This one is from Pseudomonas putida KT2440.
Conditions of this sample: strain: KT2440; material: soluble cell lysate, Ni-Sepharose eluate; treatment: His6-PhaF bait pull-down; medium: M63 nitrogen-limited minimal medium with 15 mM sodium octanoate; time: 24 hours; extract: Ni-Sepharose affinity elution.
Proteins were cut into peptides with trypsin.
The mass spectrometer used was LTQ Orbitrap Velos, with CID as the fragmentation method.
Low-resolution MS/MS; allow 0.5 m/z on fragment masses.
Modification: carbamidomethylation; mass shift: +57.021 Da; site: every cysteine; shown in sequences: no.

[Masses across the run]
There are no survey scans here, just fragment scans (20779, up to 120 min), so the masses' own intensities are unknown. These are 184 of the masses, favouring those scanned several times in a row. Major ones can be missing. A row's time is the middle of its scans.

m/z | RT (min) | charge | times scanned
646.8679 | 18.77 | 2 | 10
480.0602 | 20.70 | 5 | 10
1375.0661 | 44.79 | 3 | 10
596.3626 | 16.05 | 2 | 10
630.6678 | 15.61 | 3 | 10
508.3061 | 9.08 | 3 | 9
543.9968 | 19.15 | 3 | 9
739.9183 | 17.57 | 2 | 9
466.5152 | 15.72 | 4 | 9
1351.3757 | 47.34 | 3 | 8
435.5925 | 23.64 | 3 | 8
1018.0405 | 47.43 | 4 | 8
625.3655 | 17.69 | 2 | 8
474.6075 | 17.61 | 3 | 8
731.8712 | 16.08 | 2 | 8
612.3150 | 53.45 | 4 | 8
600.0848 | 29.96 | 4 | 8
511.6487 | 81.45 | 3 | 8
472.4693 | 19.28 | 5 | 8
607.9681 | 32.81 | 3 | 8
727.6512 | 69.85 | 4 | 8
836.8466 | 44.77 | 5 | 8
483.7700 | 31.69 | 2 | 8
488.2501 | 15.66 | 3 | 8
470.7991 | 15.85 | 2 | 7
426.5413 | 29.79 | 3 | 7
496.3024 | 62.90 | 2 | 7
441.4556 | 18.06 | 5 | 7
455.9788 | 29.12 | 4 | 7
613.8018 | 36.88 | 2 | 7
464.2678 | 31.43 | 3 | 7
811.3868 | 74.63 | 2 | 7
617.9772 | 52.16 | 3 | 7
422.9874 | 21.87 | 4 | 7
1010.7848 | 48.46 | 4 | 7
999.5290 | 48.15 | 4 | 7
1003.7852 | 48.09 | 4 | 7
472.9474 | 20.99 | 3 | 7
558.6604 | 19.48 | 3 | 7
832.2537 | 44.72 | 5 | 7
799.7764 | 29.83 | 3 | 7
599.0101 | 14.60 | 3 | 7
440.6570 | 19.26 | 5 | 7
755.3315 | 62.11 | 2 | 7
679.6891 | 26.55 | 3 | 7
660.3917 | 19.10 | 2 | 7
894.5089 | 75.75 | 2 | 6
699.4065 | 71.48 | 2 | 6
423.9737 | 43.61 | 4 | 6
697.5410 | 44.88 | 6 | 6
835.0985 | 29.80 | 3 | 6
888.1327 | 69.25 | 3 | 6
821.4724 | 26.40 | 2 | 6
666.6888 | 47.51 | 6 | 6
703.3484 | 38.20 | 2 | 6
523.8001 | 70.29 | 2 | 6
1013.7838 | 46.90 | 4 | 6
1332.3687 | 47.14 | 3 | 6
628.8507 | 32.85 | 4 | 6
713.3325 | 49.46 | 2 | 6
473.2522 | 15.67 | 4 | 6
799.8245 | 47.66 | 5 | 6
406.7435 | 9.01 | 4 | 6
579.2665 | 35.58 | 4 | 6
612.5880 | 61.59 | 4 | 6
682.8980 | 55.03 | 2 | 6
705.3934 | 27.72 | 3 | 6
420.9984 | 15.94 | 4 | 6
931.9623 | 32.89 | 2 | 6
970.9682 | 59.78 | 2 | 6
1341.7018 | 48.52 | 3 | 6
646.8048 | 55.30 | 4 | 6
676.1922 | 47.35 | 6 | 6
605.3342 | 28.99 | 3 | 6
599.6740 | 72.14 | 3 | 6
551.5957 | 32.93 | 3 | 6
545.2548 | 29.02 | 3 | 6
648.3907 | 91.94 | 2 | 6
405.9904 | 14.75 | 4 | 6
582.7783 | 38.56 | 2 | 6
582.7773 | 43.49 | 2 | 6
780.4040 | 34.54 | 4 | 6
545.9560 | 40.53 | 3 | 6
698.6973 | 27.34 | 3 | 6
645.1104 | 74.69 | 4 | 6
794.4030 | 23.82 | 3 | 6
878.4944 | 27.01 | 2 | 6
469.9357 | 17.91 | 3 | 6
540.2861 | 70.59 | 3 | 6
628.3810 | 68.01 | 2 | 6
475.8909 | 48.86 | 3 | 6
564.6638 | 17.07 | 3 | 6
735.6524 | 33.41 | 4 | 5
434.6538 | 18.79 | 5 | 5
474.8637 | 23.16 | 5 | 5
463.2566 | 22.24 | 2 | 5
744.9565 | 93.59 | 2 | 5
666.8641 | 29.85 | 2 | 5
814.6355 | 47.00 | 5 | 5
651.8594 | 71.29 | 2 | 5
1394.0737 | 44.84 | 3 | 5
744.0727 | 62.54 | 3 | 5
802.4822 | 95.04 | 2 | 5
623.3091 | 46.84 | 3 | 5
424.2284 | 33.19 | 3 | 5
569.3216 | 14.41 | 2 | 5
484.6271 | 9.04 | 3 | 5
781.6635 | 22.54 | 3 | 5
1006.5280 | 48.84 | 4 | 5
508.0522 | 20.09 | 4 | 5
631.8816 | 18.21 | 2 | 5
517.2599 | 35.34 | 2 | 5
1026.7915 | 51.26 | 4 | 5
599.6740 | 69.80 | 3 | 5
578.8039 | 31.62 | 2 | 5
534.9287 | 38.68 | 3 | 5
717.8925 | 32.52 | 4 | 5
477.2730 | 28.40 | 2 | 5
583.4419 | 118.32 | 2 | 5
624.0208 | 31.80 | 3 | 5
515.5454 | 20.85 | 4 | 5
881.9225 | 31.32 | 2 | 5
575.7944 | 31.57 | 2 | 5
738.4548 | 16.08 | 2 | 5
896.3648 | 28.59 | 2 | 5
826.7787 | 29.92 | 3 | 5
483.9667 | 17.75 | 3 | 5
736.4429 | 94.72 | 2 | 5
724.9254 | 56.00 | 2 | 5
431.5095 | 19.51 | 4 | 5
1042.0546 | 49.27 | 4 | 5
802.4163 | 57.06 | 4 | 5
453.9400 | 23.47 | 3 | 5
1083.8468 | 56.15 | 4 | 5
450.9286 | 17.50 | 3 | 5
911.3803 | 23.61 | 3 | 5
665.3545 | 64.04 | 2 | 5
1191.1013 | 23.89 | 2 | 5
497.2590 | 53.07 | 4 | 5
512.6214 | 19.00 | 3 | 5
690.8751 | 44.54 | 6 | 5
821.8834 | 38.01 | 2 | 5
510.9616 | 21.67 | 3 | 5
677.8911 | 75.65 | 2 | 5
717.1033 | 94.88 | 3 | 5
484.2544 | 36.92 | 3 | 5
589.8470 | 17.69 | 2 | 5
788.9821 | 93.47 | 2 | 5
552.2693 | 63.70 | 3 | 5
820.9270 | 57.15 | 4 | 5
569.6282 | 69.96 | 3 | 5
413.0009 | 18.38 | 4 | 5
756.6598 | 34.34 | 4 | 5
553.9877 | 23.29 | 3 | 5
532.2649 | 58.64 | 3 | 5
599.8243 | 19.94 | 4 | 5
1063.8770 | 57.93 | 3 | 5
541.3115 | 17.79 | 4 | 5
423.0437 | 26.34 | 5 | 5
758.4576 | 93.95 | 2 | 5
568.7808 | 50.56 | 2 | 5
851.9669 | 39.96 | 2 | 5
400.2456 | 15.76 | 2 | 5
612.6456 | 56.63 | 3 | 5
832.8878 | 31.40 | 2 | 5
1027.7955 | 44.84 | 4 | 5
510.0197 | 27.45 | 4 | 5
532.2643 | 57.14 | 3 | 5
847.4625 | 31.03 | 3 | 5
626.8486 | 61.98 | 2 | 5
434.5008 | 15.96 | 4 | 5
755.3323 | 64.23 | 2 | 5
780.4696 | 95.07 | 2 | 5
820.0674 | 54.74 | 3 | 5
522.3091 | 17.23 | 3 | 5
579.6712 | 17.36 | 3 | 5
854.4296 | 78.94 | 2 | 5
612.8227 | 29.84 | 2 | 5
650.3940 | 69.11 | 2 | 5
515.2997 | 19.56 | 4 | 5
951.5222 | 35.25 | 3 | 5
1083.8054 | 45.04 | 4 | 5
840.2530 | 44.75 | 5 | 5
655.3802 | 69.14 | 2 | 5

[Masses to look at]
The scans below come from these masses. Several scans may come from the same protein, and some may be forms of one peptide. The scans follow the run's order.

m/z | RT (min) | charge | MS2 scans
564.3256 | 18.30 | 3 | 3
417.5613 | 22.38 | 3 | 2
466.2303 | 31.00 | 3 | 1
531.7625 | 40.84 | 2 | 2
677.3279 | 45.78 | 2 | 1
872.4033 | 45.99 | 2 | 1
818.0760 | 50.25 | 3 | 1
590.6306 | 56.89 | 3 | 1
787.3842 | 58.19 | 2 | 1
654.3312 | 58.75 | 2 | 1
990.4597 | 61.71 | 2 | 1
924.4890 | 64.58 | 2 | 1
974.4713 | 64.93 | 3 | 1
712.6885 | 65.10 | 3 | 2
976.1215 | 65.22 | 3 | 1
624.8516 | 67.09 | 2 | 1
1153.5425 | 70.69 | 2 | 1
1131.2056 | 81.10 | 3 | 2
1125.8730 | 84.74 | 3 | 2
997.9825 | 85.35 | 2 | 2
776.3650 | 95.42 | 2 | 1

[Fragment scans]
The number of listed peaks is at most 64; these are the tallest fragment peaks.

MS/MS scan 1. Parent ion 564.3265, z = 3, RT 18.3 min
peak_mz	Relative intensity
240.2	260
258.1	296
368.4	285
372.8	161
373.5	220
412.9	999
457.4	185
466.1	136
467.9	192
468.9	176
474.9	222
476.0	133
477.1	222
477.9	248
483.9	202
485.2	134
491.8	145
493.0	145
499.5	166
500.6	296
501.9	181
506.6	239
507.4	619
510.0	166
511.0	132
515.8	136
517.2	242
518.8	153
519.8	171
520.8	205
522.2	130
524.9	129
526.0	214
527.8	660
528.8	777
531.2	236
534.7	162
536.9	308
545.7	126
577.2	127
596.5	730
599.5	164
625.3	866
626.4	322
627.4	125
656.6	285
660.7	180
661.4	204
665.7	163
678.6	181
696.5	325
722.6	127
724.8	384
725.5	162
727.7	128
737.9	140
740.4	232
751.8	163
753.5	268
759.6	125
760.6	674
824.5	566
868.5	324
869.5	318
Fragment assignments: -
Ranking: none found

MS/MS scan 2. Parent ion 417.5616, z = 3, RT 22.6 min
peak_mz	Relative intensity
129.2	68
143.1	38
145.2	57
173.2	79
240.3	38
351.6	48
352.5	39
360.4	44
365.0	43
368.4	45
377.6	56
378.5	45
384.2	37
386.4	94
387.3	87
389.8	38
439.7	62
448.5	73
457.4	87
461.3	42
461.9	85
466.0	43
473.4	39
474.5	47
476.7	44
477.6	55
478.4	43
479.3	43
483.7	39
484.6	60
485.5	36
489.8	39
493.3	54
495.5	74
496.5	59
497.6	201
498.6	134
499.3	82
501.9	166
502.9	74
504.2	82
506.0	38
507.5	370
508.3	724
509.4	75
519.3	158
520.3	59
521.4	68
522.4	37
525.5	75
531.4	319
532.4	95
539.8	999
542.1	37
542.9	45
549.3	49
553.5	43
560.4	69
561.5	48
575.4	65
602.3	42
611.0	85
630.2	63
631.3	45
Fragment assignments: -
Ranking: unidentified

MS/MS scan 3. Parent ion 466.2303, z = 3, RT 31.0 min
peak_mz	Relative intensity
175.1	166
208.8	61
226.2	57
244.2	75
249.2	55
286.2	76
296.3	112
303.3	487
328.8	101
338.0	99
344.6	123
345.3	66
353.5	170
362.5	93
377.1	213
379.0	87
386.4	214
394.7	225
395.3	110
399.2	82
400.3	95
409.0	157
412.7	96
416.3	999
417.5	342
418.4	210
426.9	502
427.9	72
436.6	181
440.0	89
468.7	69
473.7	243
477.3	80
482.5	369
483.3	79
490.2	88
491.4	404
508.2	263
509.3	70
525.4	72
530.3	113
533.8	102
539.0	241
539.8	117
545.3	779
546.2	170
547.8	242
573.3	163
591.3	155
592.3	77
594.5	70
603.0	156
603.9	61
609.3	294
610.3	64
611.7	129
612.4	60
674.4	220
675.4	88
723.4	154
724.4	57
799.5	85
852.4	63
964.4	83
Fragment assignments:
* 175.1 = y1 +R
* 303.3 = y2 +Q
* 416.3 = y3 +L
* 208.8 = y3++
* 545.3 = y4 +E
* 674.4 = y5 +E
* 394.7 = y6++ +N
* 530.3 = y9++ +GLT
* 508.2 = b5
* 609.3 = b6 +T
* 723.4 = b7 +N
* 362.5 = b7++
* 852.4 = b8 +E
* 426.9 = b8++
* 491.4 = b9++ +E
* 547.8 = b10++ +L
* 611.7 = b11++ +Q
* 286.2 = y2-NH3
* 249.2 = b2-H2O
* 377.1 = b4-H2O
* 490.2 = b5-H2O
* 591.3 = b6-H2O
* 296.3 = b6-H2O++
* 603.0 = b11-H2O++
* 417.5 = y3 isotope
* 509.3 = b5 isotope
* 546.2 = y4 isotope
* 592.3 = b6-H2O isotope
* 610.3 = b6 isotope
* 675.4 = y5 isotope
* 724.4 = b7 isotope
Ranking:
- EHAGLTNEELQR 99%
Protein: tRNA (cytidine/uridine-2'-O-)-methyltransferase TrmJ (trmJ, Q88PL1)

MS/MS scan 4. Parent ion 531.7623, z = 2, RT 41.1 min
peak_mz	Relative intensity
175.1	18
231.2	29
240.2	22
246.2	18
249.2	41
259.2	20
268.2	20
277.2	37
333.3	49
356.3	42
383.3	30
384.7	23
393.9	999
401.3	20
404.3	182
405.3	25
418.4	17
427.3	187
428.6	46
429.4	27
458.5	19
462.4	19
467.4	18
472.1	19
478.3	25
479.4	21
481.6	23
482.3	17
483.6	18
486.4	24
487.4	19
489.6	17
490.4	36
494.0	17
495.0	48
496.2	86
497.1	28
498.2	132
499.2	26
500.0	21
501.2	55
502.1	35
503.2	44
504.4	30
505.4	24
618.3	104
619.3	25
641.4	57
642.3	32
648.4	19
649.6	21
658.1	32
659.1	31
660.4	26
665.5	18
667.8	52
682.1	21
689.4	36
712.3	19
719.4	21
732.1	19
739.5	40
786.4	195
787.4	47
Fragment assignments:
* 333.3 = y3 +SAR
* 404.3 = y4 +A
* 618.3 = y6 +VD
* 689.4 = y7 +A
* 786.4 = y8 +P
* 393.9 = y8++
* 277.2 = b2 +EF
* 259.2 = b2-H2O
* 356.3 = b3-H2O
* 427.3 = b4-H2O
* 641.4 = b6-H2O
* 249.2 = a2
* 405.3 = y4 isotope
* 619.3 = y6 isotope
* 642.3 = b6-H2O isotope
* 787.4 = y8 isotope
Ranking:
- EFPAVDASAR 99%
Protein: tRNA (cytidine/uridine-2'-O-)-methyltransferase TrmJ (trmJ, Q88PL1)

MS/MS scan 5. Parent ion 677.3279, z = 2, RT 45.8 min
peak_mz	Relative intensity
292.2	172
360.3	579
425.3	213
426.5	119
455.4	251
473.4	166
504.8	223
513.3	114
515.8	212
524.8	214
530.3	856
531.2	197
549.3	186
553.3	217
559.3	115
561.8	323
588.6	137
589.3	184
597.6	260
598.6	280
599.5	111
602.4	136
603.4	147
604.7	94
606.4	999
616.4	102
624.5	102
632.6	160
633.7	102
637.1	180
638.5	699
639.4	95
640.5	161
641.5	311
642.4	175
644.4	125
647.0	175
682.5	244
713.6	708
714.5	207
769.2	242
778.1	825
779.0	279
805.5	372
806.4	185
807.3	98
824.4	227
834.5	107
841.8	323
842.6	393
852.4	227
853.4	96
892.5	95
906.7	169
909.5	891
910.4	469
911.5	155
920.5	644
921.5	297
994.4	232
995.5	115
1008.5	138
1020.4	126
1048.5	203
Fragment assignments:
* 360.3 = y3 +GQR
* 473.4 = y4 +L
* 530.3 = y5 +G
* 805.5 = y7 +QF
* 920.5 = y8 +D
* 1048.5 = y9 +Q
* 524.8 = y9++
* 606.4 = y10++ +Y
* 549.3 = b5
* 824.4 = b7 +QF
* 994.4 = b9 +GL
* 513.3 = y5-NH3
* 806.4 = y7 isotope
* 921.5 = y8 isotope
* 995.5 = b9 isotope
Ranking:
- AAYQDQFGLGQR 99%
Protein: Agglutination protein (tolC, Q88EE6)

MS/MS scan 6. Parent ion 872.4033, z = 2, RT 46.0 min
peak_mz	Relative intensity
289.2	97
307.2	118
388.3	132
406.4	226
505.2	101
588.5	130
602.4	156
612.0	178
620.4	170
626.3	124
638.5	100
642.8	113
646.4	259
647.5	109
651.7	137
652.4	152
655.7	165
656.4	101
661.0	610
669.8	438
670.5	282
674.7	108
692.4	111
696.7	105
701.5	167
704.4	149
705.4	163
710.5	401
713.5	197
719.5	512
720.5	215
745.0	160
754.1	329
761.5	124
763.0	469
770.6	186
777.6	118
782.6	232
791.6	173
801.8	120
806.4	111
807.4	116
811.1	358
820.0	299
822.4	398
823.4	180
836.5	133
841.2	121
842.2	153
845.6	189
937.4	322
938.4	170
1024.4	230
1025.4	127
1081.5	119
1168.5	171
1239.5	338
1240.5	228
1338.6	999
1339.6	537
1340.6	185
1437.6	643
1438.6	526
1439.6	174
Fragment assignments:
* 307.2 = y4
* 505.2 = y6 +VV
* 807.4 = y10
* 701.5 = y15++
* 937.4 = b11
* 1024.4 = b12 +S
* 1081.5 = b13 +G
* 1168.5 = b14 +S
* 1239.5 = b15 +A
* 620.4 = b15++
* 1338.6 = b16 +V
* 669.8 = b16++
* 1437.6 = b17 +V
* 719.5 = b17++
* 763.0 = b18++ +S
* 820.0 = b20++ +GG
* 938.4 = b11 isotope
* 1025.4 = b12 isotope
* 1240.5 = b15 isotope
* 1339.6 = b16 isotope
* 1438.6 = b17 isotope
Ranking:
- GGGGGGFRGFSSGSAVVSGGS 99%
Protein: Keratin, type II cytoskeletal 2 epidermal (KRT2, P35908, Homo sapiens) (or a close relative), a common contaminant

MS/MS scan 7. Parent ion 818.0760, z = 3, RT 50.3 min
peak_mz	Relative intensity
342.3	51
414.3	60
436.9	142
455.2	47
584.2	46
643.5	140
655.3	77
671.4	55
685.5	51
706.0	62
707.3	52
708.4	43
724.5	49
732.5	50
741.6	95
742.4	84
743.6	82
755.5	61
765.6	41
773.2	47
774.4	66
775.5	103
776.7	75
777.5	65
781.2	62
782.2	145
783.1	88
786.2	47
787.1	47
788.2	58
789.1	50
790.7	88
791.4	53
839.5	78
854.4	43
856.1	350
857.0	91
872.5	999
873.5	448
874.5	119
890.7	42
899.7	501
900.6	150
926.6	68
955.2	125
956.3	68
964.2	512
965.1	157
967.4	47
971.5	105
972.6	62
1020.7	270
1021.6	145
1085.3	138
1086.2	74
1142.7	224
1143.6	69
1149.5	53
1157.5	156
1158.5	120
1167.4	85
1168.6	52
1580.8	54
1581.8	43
Fragment assignments:
* 775.5 = y7
* 872.5 = y8 +P
* 436.9 = y8++
* 971.5 = y9 +V
* 1157.5 = y11 +GE
* 643.5 = y12++ +K
* 856.1 = y16++
* 899.7 = y17++ +S
* 964.2 = y18++ +E
* 1020.7 = y19++ +L
* 1085.3 = y20++ +E
* 1142.7 = y21++ +D
* 655.3 = b6
* 967.4 = b9 +SPQ
* 741.6 = b14++
* 1580.8 = b15 +V
* 790.7 = b15++
* 854.4 = y8-H2O
* 955.2 = y18-H2O++
* 1149.5 = b11-H2O
* 732.5 = b14-H2O++
* 782.2 = b15-H2O++ or b15-NH3++
* 873.5 = y8 isotope
* 972.6 = y9 isotope
* 1158.5 = y11 isotope
* 1581.8 = b15 isotope
Ranking:
- APDELESPQSIKGEVPGTLEEAR 99%
Protein: Agglutination protein (tolC, Q88EE6)

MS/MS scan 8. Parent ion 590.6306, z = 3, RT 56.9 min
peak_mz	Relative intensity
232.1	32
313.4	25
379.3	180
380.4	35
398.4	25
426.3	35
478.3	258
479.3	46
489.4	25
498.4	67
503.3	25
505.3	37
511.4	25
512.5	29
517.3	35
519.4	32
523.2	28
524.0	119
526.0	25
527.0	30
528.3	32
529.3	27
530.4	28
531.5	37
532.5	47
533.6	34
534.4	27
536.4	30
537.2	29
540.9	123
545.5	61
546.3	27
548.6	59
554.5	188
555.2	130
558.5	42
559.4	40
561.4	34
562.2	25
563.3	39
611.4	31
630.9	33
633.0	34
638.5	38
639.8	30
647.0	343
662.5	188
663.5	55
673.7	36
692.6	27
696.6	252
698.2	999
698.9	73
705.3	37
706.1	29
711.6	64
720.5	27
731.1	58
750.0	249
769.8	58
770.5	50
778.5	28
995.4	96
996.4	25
Fragment assignments:
* 232.1 = y2 +GR
* 379.3 = y3 +F
* 478.3 = y4 +V
* 662.5 = y6 +AL
* 995.4 = b10
* 554.5 = b11++ +I
* 647.0 = b13++ +AL
* 696.6 = b14++ +V
* 380.4 = y3 isotope
* 479.3 = y4 isotope
* 663.5 = y6 isotope
* 996.4 = b10 isotope
Ranking:
- AVEHAN(+0.98)GGEEIALVFGR 65%
- something unlisted 35%
Protein: tRNA (cytidine/uridine-2'-O-)-methyltransferase TrmJ (trmJ, Q88PL1), if the peptide is right

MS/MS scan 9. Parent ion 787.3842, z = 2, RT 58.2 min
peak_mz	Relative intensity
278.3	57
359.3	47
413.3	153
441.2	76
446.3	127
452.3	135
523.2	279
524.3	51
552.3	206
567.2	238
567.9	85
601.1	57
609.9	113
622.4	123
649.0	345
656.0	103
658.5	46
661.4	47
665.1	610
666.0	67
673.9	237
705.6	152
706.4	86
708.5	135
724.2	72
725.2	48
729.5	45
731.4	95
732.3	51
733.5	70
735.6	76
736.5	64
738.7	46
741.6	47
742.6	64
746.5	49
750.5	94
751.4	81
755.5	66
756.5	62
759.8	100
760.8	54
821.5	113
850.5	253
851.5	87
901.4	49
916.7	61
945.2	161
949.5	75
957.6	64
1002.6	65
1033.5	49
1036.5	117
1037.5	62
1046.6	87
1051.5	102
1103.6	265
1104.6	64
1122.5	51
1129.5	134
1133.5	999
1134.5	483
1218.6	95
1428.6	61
Fragment assignments:
* 452.3 = y4
* 523.2 = y5 +A
* 622.4 = y6 +V
* 850.5 = y8 +DL
* 949.5 = y9 +V
* 1036.5 = y10 +S
* 1133.5 = y11 +P
* 567.2 = y11++
* 649.0 = y12++ +Y
* 441.2 = b4
* 724.2 = b7 +PSV
* 1051.5 = b10 +DLV
* 1122.5 = b11 +A
* 1033.5 = b10-H2O
* 524.3 = y5 isotope
* 851.5 = y8 isotope
* 1037.5 = y10 isotope
* 1134.5 = y11 isotope
Ranking:
- GGYYPSVDLVAGYGR 99%
Protein: Agglutination protein (tolC, Q88EE6)

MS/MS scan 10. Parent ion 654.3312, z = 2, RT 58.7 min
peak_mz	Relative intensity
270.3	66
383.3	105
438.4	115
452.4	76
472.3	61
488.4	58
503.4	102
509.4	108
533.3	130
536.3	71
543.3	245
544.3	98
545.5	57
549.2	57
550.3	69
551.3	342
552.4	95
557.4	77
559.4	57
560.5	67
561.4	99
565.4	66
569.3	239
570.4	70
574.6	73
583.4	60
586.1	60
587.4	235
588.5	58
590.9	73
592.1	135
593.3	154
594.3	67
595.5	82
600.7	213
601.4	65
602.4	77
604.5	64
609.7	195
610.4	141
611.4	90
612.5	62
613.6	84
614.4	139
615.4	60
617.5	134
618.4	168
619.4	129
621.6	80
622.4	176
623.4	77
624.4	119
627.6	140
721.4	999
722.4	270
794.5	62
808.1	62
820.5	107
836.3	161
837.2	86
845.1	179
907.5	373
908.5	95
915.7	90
Fragment assignments:
* 536.3 = y7
* 593.3 = y8 +G
* 721.4 = y10 +AG
* 820.5 = y11 +V
* 907.5 = y12 +S
* 488.4 = b5
* 587.4 = b6 +V
* 270.3 = b3-H2O
* 383.3 = b4-H2O
* 569.3 = b6-H2O
* 559.4 = a6
* 588.5 = b6 isotope
* 594.3 = y8 isotope
* 722.4 = y10 isotope
* 908.5 = y12 isotope
Ranking:
- SISISVAGGGGGFGAA 75%
- something unlisted 25%
Protein: Keratin, type II cytoskeletal 2 epidermal (KRT2, P35908, Homo sapiens) (or a close relative), a common contaminant, if the peptide is right

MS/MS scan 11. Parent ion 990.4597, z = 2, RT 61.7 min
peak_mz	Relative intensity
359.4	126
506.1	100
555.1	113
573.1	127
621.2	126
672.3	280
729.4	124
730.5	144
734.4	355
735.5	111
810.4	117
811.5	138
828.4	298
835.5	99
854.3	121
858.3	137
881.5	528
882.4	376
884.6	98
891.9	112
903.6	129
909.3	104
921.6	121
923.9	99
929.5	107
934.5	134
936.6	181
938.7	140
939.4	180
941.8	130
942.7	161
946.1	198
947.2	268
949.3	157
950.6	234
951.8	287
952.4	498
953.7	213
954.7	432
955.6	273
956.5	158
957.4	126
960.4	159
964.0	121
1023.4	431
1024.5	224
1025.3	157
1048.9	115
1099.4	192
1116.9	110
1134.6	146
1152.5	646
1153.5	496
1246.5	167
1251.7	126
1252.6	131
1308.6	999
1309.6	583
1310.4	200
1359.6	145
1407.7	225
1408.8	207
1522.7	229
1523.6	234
Fragment assignments:
* 506.1 = y5
* 621.2 = y6 +D
* 734.4 = y7 +L
* 881.5 = y8 +F
* 952.4 = y9 +A
* 1023.4 = y10 +A
* 1152.5 = y11 +E
* 1251.7 = y12 +V
* 1308.6 = y13 +G
* 1407.7 = y14 +V
* 1522.7 = y15 +D
* 573.1 = b5
* 672.3 = b6 +V
* 729.4 = b7 +G
* 828.4 = b8 +V
* 1099.4 = b11 +EAA
* 1246.5 = b12 +F
* 1359.6 = b13 +L
* 555.1 = b5-H2O
* 810.4 = b8-H2O
* 939.4 = b9-H2O
* 811.5 = y16++ or b8-NH3
* 735.5 = y7 isotope
* 882.4 = y8 isotope
* 1024.5 = y10 isotope
* 1153.5 = y11 isotope
* 1309.6 = y13 isotope
* 1408.8 = y14 isotope
* 1523.6 = y15 isotope
Ranking:
- DQDVDVGVEAAFLDGSSQK 99%
Protein: DUF3313 domain-containing protein (PP_3145, Q88I56)

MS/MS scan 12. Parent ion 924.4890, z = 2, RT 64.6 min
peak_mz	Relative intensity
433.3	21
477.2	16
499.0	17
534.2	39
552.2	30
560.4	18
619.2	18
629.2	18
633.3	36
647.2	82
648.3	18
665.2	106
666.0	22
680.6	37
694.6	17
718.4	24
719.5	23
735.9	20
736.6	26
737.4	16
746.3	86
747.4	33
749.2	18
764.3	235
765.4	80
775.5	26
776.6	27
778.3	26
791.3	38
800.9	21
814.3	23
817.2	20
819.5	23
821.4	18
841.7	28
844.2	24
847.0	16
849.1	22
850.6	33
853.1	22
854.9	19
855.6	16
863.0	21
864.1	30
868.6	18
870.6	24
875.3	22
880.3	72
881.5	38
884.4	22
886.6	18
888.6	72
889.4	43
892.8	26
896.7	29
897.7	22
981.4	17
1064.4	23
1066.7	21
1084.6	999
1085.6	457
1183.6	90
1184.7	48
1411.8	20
Fragment assignments:
* 433.3 = y5
* 1084.6 = y12
* 1183.6 = y13 +V
* 1411.8 = y15 +DL
* 552.2 = b5
* 665.2 = b6 +L
* 764.3 = b7 +V
* 647.2 = b6-H2O
* 746.3 = b7-H2O or y8
* 648.3 = b6-H2O isotope
* 666.0 = b6 isotope
* 765.4 = b7 isotope
* 1085.6 = y12 isotope
* 1184.7 = y13 isotope
Ranking:
- SGYEDLVPAGIVLTGGTAK 90%
Protein: Cell division protein FtsA (ftsA, Q88N72)

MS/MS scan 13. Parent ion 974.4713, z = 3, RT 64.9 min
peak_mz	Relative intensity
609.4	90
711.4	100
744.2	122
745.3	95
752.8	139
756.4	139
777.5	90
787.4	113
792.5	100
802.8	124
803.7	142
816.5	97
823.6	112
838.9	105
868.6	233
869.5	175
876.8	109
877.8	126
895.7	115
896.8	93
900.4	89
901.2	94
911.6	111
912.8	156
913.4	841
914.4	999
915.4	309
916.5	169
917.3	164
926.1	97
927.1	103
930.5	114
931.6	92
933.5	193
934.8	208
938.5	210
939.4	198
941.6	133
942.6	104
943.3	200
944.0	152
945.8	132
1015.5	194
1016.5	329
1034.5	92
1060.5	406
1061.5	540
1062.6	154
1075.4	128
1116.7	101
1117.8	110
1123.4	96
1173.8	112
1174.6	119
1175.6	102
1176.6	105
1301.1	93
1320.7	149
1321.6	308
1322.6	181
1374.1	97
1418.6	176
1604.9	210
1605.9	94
Fragment assignments: -
Ranking: unassigned

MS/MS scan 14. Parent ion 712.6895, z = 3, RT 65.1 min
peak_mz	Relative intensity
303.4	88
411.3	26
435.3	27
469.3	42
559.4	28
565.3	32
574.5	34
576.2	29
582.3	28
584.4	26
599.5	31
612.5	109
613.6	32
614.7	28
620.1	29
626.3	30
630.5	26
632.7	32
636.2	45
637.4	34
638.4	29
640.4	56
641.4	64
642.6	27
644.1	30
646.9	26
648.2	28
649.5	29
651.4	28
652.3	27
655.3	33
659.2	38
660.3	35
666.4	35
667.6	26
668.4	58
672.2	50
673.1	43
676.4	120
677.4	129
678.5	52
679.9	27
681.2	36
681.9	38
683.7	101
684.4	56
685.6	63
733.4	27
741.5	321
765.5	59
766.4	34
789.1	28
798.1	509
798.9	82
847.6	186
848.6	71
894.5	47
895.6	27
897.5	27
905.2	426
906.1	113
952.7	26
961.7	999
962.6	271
Fragment assignments:
* 683.7 = y11++
* 741.5 = y12++ +D
* 798.1 = y13++ +L
* 847.6 = y14++ +V
* 905.2 = y15++ +D
* 961.7 = y16++ +L
* 655.3 = b6
Ranking:
- TLLDVLDSENELYNADRR 90%
Protein: Agglutination protein (tolC, Q88EE6)

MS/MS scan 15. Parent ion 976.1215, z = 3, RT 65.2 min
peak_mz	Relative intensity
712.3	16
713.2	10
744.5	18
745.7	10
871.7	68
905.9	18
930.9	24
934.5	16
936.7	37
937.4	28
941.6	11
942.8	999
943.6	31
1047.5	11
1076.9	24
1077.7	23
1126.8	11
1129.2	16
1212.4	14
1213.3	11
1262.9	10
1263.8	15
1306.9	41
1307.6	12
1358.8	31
Fragment assignments: -
Ranking: unassigned

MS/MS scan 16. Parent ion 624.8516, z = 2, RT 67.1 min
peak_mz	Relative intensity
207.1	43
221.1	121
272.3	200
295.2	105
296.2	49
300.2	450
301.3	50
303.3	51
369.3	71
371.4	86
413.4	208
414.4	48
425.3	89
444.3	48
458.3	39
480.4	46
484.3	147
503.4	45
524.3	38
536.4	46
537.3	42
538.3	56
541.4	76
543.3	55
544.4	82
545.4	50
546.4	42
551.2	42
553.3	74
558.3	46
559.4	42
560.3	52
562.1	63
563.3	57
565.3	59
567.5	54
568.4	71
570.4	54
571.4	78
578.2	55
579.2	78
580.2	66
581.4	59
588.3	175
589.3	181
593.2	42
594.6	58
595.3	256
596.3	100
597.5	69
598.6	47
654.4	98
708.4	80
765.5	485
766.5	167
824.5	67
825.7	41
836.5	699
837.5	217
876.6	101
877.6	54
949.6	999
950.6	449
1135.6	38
Fragment assignments:
* 303.3 = y2 +RK
* 708.4 = y5 +EYL
* 765.5 = y6 +G
* 836.5 = y7 +A
* 949.6 = y8 +I
* 300.2 = b3 +VAE
* 413.4 = b4 +I
* 484.3 = b5 +A
* 541.4 = b6 +G
* 272.3 = a3
* 414.4 = b4 isotope
* 766.5 = y6 isotope
* 837.5 = y7 isotope
* 950.6 = y8 isotope
Ranking:
- VAEIAGEYLRK 70%
- something unlisted 30%
Protein: Single-stranded DNA-binding protein (ssb, Q88QK5), if the peptide is right

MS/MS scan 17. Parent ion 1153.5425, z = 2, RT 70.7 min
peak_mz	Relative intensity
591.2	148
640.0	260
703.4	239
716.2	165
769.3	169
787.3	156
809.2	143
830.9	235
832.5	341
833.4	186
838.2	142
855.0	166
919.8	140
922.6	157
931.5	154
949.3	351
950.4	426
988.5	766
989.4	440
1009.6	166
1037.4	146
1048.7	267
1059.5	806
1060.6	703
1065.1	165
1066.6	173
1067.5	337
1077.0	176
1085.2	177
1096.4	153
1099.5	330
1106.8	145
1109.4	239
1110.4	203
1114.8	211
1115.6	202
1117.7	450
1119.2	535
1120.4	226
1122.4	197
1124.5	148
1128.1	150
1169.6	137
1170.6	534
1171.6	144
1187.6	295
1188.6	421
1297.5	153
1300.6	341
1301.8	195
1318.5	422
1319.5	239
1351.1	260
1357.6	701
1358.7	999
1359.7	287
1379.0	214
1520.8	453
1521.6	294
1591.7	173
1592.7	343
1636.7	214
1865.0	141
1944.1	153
Fragment assignments:
* 591.2 = y5
* 832.5 = y7 +IQ
* 931.5 = y8 +V
* 988.5 = y9 +G
* 1059.5 = y10 +A
* 1187.6 = y11 +Q
* 1300.6 = y12 +L
* 1357.6 = y13 +G
* 1520.8 = y14 +Y
* 1591.7 = y15 +A
* 949.3 = b8
* 1318.5 = b12
* 1169.6 = y11-H2O
* 833.4 = y7 isotope
* 989.4 = y9 isotope
* 1319.5 = b12 isotope
* 1521.6 = y14 isotope
Ranking:
- DTDYGYAYGLQAGVIQDITDK 99%
Protein: Outer membrane protein H1 (oprH, Q88NM2)

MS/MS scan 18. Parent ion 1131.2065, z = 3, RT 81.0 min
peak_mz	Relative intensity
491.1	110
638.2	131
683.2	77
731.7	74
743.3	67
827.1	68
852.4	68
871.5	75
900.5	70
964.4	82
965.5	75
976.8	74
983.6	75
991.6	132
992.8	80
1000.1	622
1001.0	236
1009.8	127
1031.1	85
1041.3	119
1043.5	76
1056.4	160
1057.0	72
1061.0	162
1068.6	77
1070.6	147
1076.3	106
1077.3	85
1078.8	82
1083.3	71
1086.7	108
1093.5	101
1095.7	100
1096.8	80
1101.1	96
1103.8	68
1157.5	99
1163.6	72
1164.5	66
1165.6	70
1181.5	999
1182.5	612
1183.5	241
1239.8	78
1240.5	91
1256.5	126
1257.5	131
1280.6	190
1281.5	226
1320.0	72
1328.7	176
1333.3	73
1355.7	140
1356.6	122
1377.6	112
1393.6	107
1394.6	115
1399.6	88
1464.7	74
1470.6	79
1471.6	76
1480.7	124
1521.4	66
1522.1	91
Fragment assignments:
* 491.1 = y5
* 638.2 = y6 +M(+15.99)
* 964.4 = y9 +NLV
* 1181.5 = y11 +GC
* 1280.6 = y12 +V
* 1393.6 = y13 +L
* 1464.7 = y14 +A
* 1068.6 = y20++
* 1157.5 = b12
* 1256.5 = b13 +V
* 1355.7 = b14 +V
* 1470.6 = b15 +D
* 900.5 = b18++ +SLE
* 1000.1 = b20++ +QA
* 1056.4 = b21++ +L
* 1377.6 = b27++
* 852.4 = y16-H2O++
* 827.1 = b17-H2O++
* 1521.4 = b30-H2O++
* 1182.5 = y11 isotope
* 1356.6 = b14 isotope
* 1394.6 = y13 isotope
* 1471.6 = b15 isotope
Ranking:
- ASGADDVLDNAQVVDSLEQALVGCNLVM(+15.99)GTSAR 90%
Protein: tRNA (cytidine/uridine-2'-O-)-methyltransferase TrmJ (trmJ, Q88PL1)

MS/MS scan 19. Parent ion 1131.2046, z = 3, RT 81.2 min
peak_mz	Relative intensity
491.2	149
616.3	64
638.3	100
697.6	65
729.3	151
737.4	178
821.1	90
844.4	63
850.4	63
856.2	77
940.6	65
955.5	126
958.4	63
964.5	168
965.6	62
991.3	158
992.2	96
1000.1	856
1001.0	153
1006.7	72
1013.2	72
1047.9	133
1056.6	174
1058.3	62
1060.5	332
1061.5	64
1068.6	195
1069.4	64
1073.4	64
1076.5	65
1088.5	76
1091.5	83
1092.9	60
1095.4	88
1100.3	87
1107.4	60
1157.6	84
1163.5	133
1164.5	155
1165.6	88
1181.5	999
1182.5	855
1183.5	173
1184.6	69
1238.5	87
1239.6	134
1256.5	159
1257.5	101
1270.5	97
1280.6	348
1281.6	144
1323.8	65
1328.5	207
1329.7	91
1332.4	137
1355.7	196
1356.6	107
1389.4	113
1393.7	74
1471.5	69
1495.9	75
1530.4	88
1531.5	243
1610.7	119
Same precursor as scan 18 and at about the same time. Shared peaks include that scan's b21++, y5, y6, y9, y11, y12, y13 and y20++.
Fragment assignments:
* 491.2 = y5
* 638.3 = y6 +M(+15.99)
* 737.4 = y7 +V
* 850.4 = y8 +L
* 964.5 = y9 +N
* 1181.5 = y11 +GC
* 1280.6 = y12 +V
* 1393.7 = y13 +L
* 1068.6 = y20++
* 1332.4 = y25++
* 1495.9 = y28++ +DVL
* 616.3 = b7
* 729.3 = b8 +L
* 844.4 = b9 +D
* 958.4 = b10 +N
* 1157.6 = b12 +AQ
* 1256.5 = b13 +V
* 1355.7 = b14 +V
* 1000.1 = b20++
* 1056.6 = b21++ +L
* 1328.5 = b26++
* 1530.4 = b30++
* 1107.4 = y10-NH3
* 1163.5 = y11-H2O
* 1164.5 = y11-NH3
* 1238.5 = b13-H2O
* 955.5 = b19-H2O++
* 965.6 = y9 isotope
* 1165.6 = y11-NH3 isotope
* 1182.5 = y11 isotope
* 1257.5 = b13 isotope
* 1281.6 = y12 isotope
* 1356.6 = b14 isotope
Ranking:
- ASGADDVLDNAQVVDSLEQALVGCNLVM(+15.99)GTSAR 99%
Protein: tRNA (cytidine/uridine-2'-O-)-methyltransferase TrmJ (trmJ, Q88PL1)

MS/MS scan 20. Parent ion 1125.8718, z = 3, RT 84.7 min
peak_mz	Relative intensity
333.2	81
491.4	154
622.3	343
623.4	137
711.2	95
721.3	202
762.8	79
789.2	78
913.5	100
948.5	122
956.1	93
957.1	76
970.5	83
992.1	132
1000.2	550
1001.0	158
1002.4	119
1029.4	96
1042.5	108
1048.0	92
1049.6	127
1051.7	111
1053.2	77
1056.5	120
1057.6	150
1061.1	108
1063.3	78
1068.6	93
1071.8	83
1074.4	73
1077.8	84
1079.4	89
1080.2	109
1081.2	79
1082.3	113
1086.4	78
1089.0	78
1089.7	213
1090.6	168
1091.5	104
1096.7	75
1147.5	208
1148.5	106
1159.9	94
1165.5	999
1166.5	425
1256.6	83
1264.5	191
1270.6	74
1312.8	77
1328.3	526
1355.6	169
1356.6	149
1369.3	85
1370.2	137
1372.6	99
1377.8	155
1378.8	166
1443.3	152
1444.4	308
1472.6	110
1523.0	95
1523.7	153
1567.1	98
Relative to scan 19, this peptide measures about 16.00 Da lighter. Recurring here: that scan's b13, b14, b20++, b21++, b26++ and y5. Moved by the same mass: scan 19's y6 to 622.3, y7 to 721.3, y9 to 948.5, y11 to 1165.5, y12 to 1264.5.
Fragment assignments:
* 333.2 = y3 +SAR
* 491.4 = y5 +GT
* 622.3 = y6 +M
* 721.3 = y7 +V
* 948.5 = y9 +NL
* 1165.5 = y11 +GC
* 1264.5 = y12 +V
* 789.2 = y15++ +QAL
* 1029.4 = b11
* 1256.6 = b13 +QV
* 1355.6 = b14 +V
* 1000.2 = b20++
* 1056.5 = b21++ +L
* 1328.3 = b26++
* 1443.3 = b28++ +VM
* 1147.5 = y11-H2O
* 1051.7 = y20-H2O++
* 1377.8 = y13 or b27++
* 623.4 = y6 isotope
* 1148.5 = y11-H2O isotope
* 1166.5 = y11 isotope
* 1356.6 = b14 isotope
Ranking:
- ASGADDVLDNAQVVDSLEQALVGCNLVMGTSAR 90%
Protein: tRNA (cytidine/uridine-2'-O-)-methyltransferase TrmJ (trmJ, Q88PL1)

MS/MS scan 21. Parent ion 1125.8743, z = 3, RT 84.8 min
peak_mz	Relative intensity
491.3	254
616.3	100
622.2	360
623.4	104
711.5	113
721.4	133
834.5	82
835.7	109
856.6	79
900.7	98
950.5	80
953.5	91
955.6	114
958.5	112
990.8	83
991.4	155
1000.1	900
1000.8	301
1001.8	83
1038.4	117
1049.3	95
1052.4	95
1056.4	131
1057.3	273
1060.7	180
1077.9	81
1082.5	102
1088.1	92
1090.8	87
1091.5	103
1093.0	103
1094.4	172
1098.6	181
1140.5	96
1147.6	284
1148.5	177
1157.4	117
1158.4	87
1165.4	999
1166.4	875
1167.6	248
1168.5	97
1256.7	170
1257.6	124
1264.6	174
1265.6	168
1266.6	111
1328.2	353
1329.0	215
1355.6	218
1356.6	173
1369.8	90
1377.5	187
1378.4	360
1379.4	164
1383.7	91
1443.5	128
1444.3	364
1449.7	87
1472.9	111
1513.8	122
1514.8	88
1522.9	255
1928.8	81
Same precursor as scan 20 and at about the same time. Shared peaks include that scan's b21++, b26++, b28++, y5, y6, y7, y11 and y12.
Fragment assignments:
* 491.3 = y5
* 622.2 = y6 +M
* 721.4 = y7 +V
* 834.5 = y8 +L
* 1165.4 = y11 +GCN
* 1264.6 = y12 +V
* 953.5 = y18++
* 1060.7 = y20++ +VD
* 616.3 = b7
* 958.5 = b10 +LDN
* 1157.4 = b12 +AQ
* 1256.7 = b13 +V
* 1355.6 = b14 +V
* 835.7 = b17++ +DSL
* 900.7 = b18++ +E
* 1000.1 = b20++ +QA
* 1056.4 = b21++ +L
* 1328.2 = b26++
* 1443.5 = b28++ +VM
* 1091.5 = y10-NH3
* 1147.6 = y11-H2O
* 1140.5 = b12-NH3
* 955.6 = b19-H2O++
* 1377.5 = y13 or b27++
* 623.4 = y6 isotope
* 1158.4 = b12 isotope
* 1166.4 = y11 isotope
* 1257.6 = b13 isotope
* 1265.6 = y12 isotope
* 1356.6 = b14 isotope
Ranking:
- ASGADDVLDNAQVVDSLEQALVGCNLVMGTSAR 90%
Protein: tRNA (cytidine/uridine-2'-O-)-methyltransferase TrmJ (trmJ, Q88PL1)

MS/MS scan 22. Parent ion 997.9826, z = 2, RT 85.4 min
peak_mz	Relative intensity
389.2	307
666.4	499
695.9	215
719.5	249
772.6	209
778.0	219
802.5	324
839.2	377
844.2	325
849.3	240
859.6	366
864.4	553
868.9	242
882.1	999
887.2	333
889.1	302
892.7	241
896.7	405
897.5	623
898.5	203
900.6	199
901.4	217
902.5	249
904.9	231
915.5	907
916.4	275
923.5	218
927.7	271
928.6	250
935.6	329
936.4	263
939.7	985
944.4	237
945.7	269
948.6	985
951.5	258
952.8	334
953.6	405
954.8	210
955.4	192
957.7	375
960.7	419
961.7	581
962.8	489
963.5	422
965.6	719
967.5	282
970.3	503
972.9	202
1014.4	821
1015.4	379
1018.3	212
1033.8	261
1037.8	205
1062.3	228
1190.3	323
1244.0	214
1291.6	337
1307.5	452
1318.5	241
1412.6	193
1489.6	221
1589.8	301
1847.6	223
Fragment assignments: -
Ranking: no confident match

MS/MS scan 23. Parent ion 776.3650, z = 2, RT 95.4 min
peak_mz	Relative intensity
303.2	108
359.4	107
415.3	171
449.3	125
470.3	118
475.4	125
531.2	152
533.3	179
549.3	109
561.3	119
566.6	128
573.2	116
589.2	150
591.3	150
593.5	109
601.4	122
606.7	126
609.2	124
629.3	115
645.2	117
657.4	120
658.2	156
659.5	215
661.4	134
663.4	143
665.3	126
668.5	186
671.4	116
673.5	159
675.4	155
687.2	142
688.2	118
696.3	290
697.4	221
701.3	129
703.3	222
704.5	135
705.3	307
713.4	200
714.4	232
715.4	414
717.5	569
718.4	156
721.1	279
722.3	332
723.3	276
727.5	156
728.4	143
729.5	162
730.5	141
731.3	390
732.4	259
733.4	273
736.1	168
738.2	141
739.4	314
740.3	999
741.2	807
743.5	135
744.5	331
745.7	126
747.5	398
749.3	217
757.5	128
Fragment assignments: -
Ranking: none found

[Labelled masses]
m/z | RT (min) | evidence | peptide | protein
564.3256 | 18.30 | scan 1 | not assigned | -
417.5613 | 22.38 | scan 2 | not assigned | -
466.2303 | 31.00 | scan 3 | EHAGLTNEELQR | trmJ
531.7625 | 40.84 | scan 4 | EFPAVDASAR | trmJ
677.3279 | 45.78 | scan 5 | AAYQDQFGLGQR | tolC
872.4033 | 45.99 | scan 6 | GGGGGGFRGFSSGSAVVSGGS | KRT2 of Homo sapiens (or a close relative), a contaminant
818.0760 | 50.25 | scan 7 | APDELESPQSIKGEVPGTLEEAR | tolC
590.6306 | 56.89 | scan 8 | AVEHAN(+0.98)GGEEIALVFGR (uncertain) | trmJ, if the peptide is right
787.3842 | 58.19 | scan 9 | GGYYPSVDLVAGYGR | tolC
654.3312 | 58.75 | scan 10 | SISISVAGGGGGFGAA (uncertain) | KRT2 of Homo sapiens (or a close relative), a contaminant, if the peptide is right
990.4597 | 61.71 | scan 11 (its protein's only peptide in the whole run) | DQDVDVGVEAAFLDGSSQK | DUF3313 domain-containing protein (Q88I56) (rests on one peptide)
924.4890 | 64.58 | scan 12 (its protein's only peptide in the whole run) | SGYEDLVPAGIVLTGGTAK | ftsA (rests on one peptide)
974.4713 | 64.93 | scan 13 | not assigned | -
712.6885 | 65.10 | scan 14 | TLLDVLDSENELYNADRR | tolC
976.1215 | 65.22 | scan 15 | not assigned | -
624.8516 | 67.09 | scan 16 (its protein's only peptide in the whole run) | VAEIAGEYLRK (uncertain) | ssb, if the peptide is right (rests on one peptide)
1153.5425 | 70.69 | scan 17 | DTDYGYAYGLQAGVIQDITDK | oprH
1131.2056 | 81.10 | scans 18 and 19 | ASGADDVLDNAQVVDSLEQALVGCNLVM(+15.99)GTSAR | trmJ
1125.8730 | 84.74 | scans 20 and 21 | ASGADDVLDNAQVVDSLEQALVGCNLVMGTSAR | trmJ
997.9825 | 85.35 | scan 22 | not assigned | -
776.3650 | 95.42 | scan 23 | not assigned | -

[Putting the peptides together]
- Scans 3, 4, 18, 19, 20 and 21: 3 peptides of tRNA (cytidine/uridine-2'-O-)-methyltransferase TrmJ (trmJ, Q88PL1). These scans cover residues 40-82 and 117-128 of its 251 residues. Scan 8 may belong here too.
- Scans 5, 7, 9 and 14: 4 peptides of Agglutination protein (tolC, Q88EE6). These scans cover residues 58-72, 219-241 and 373-402 of its 452 residues.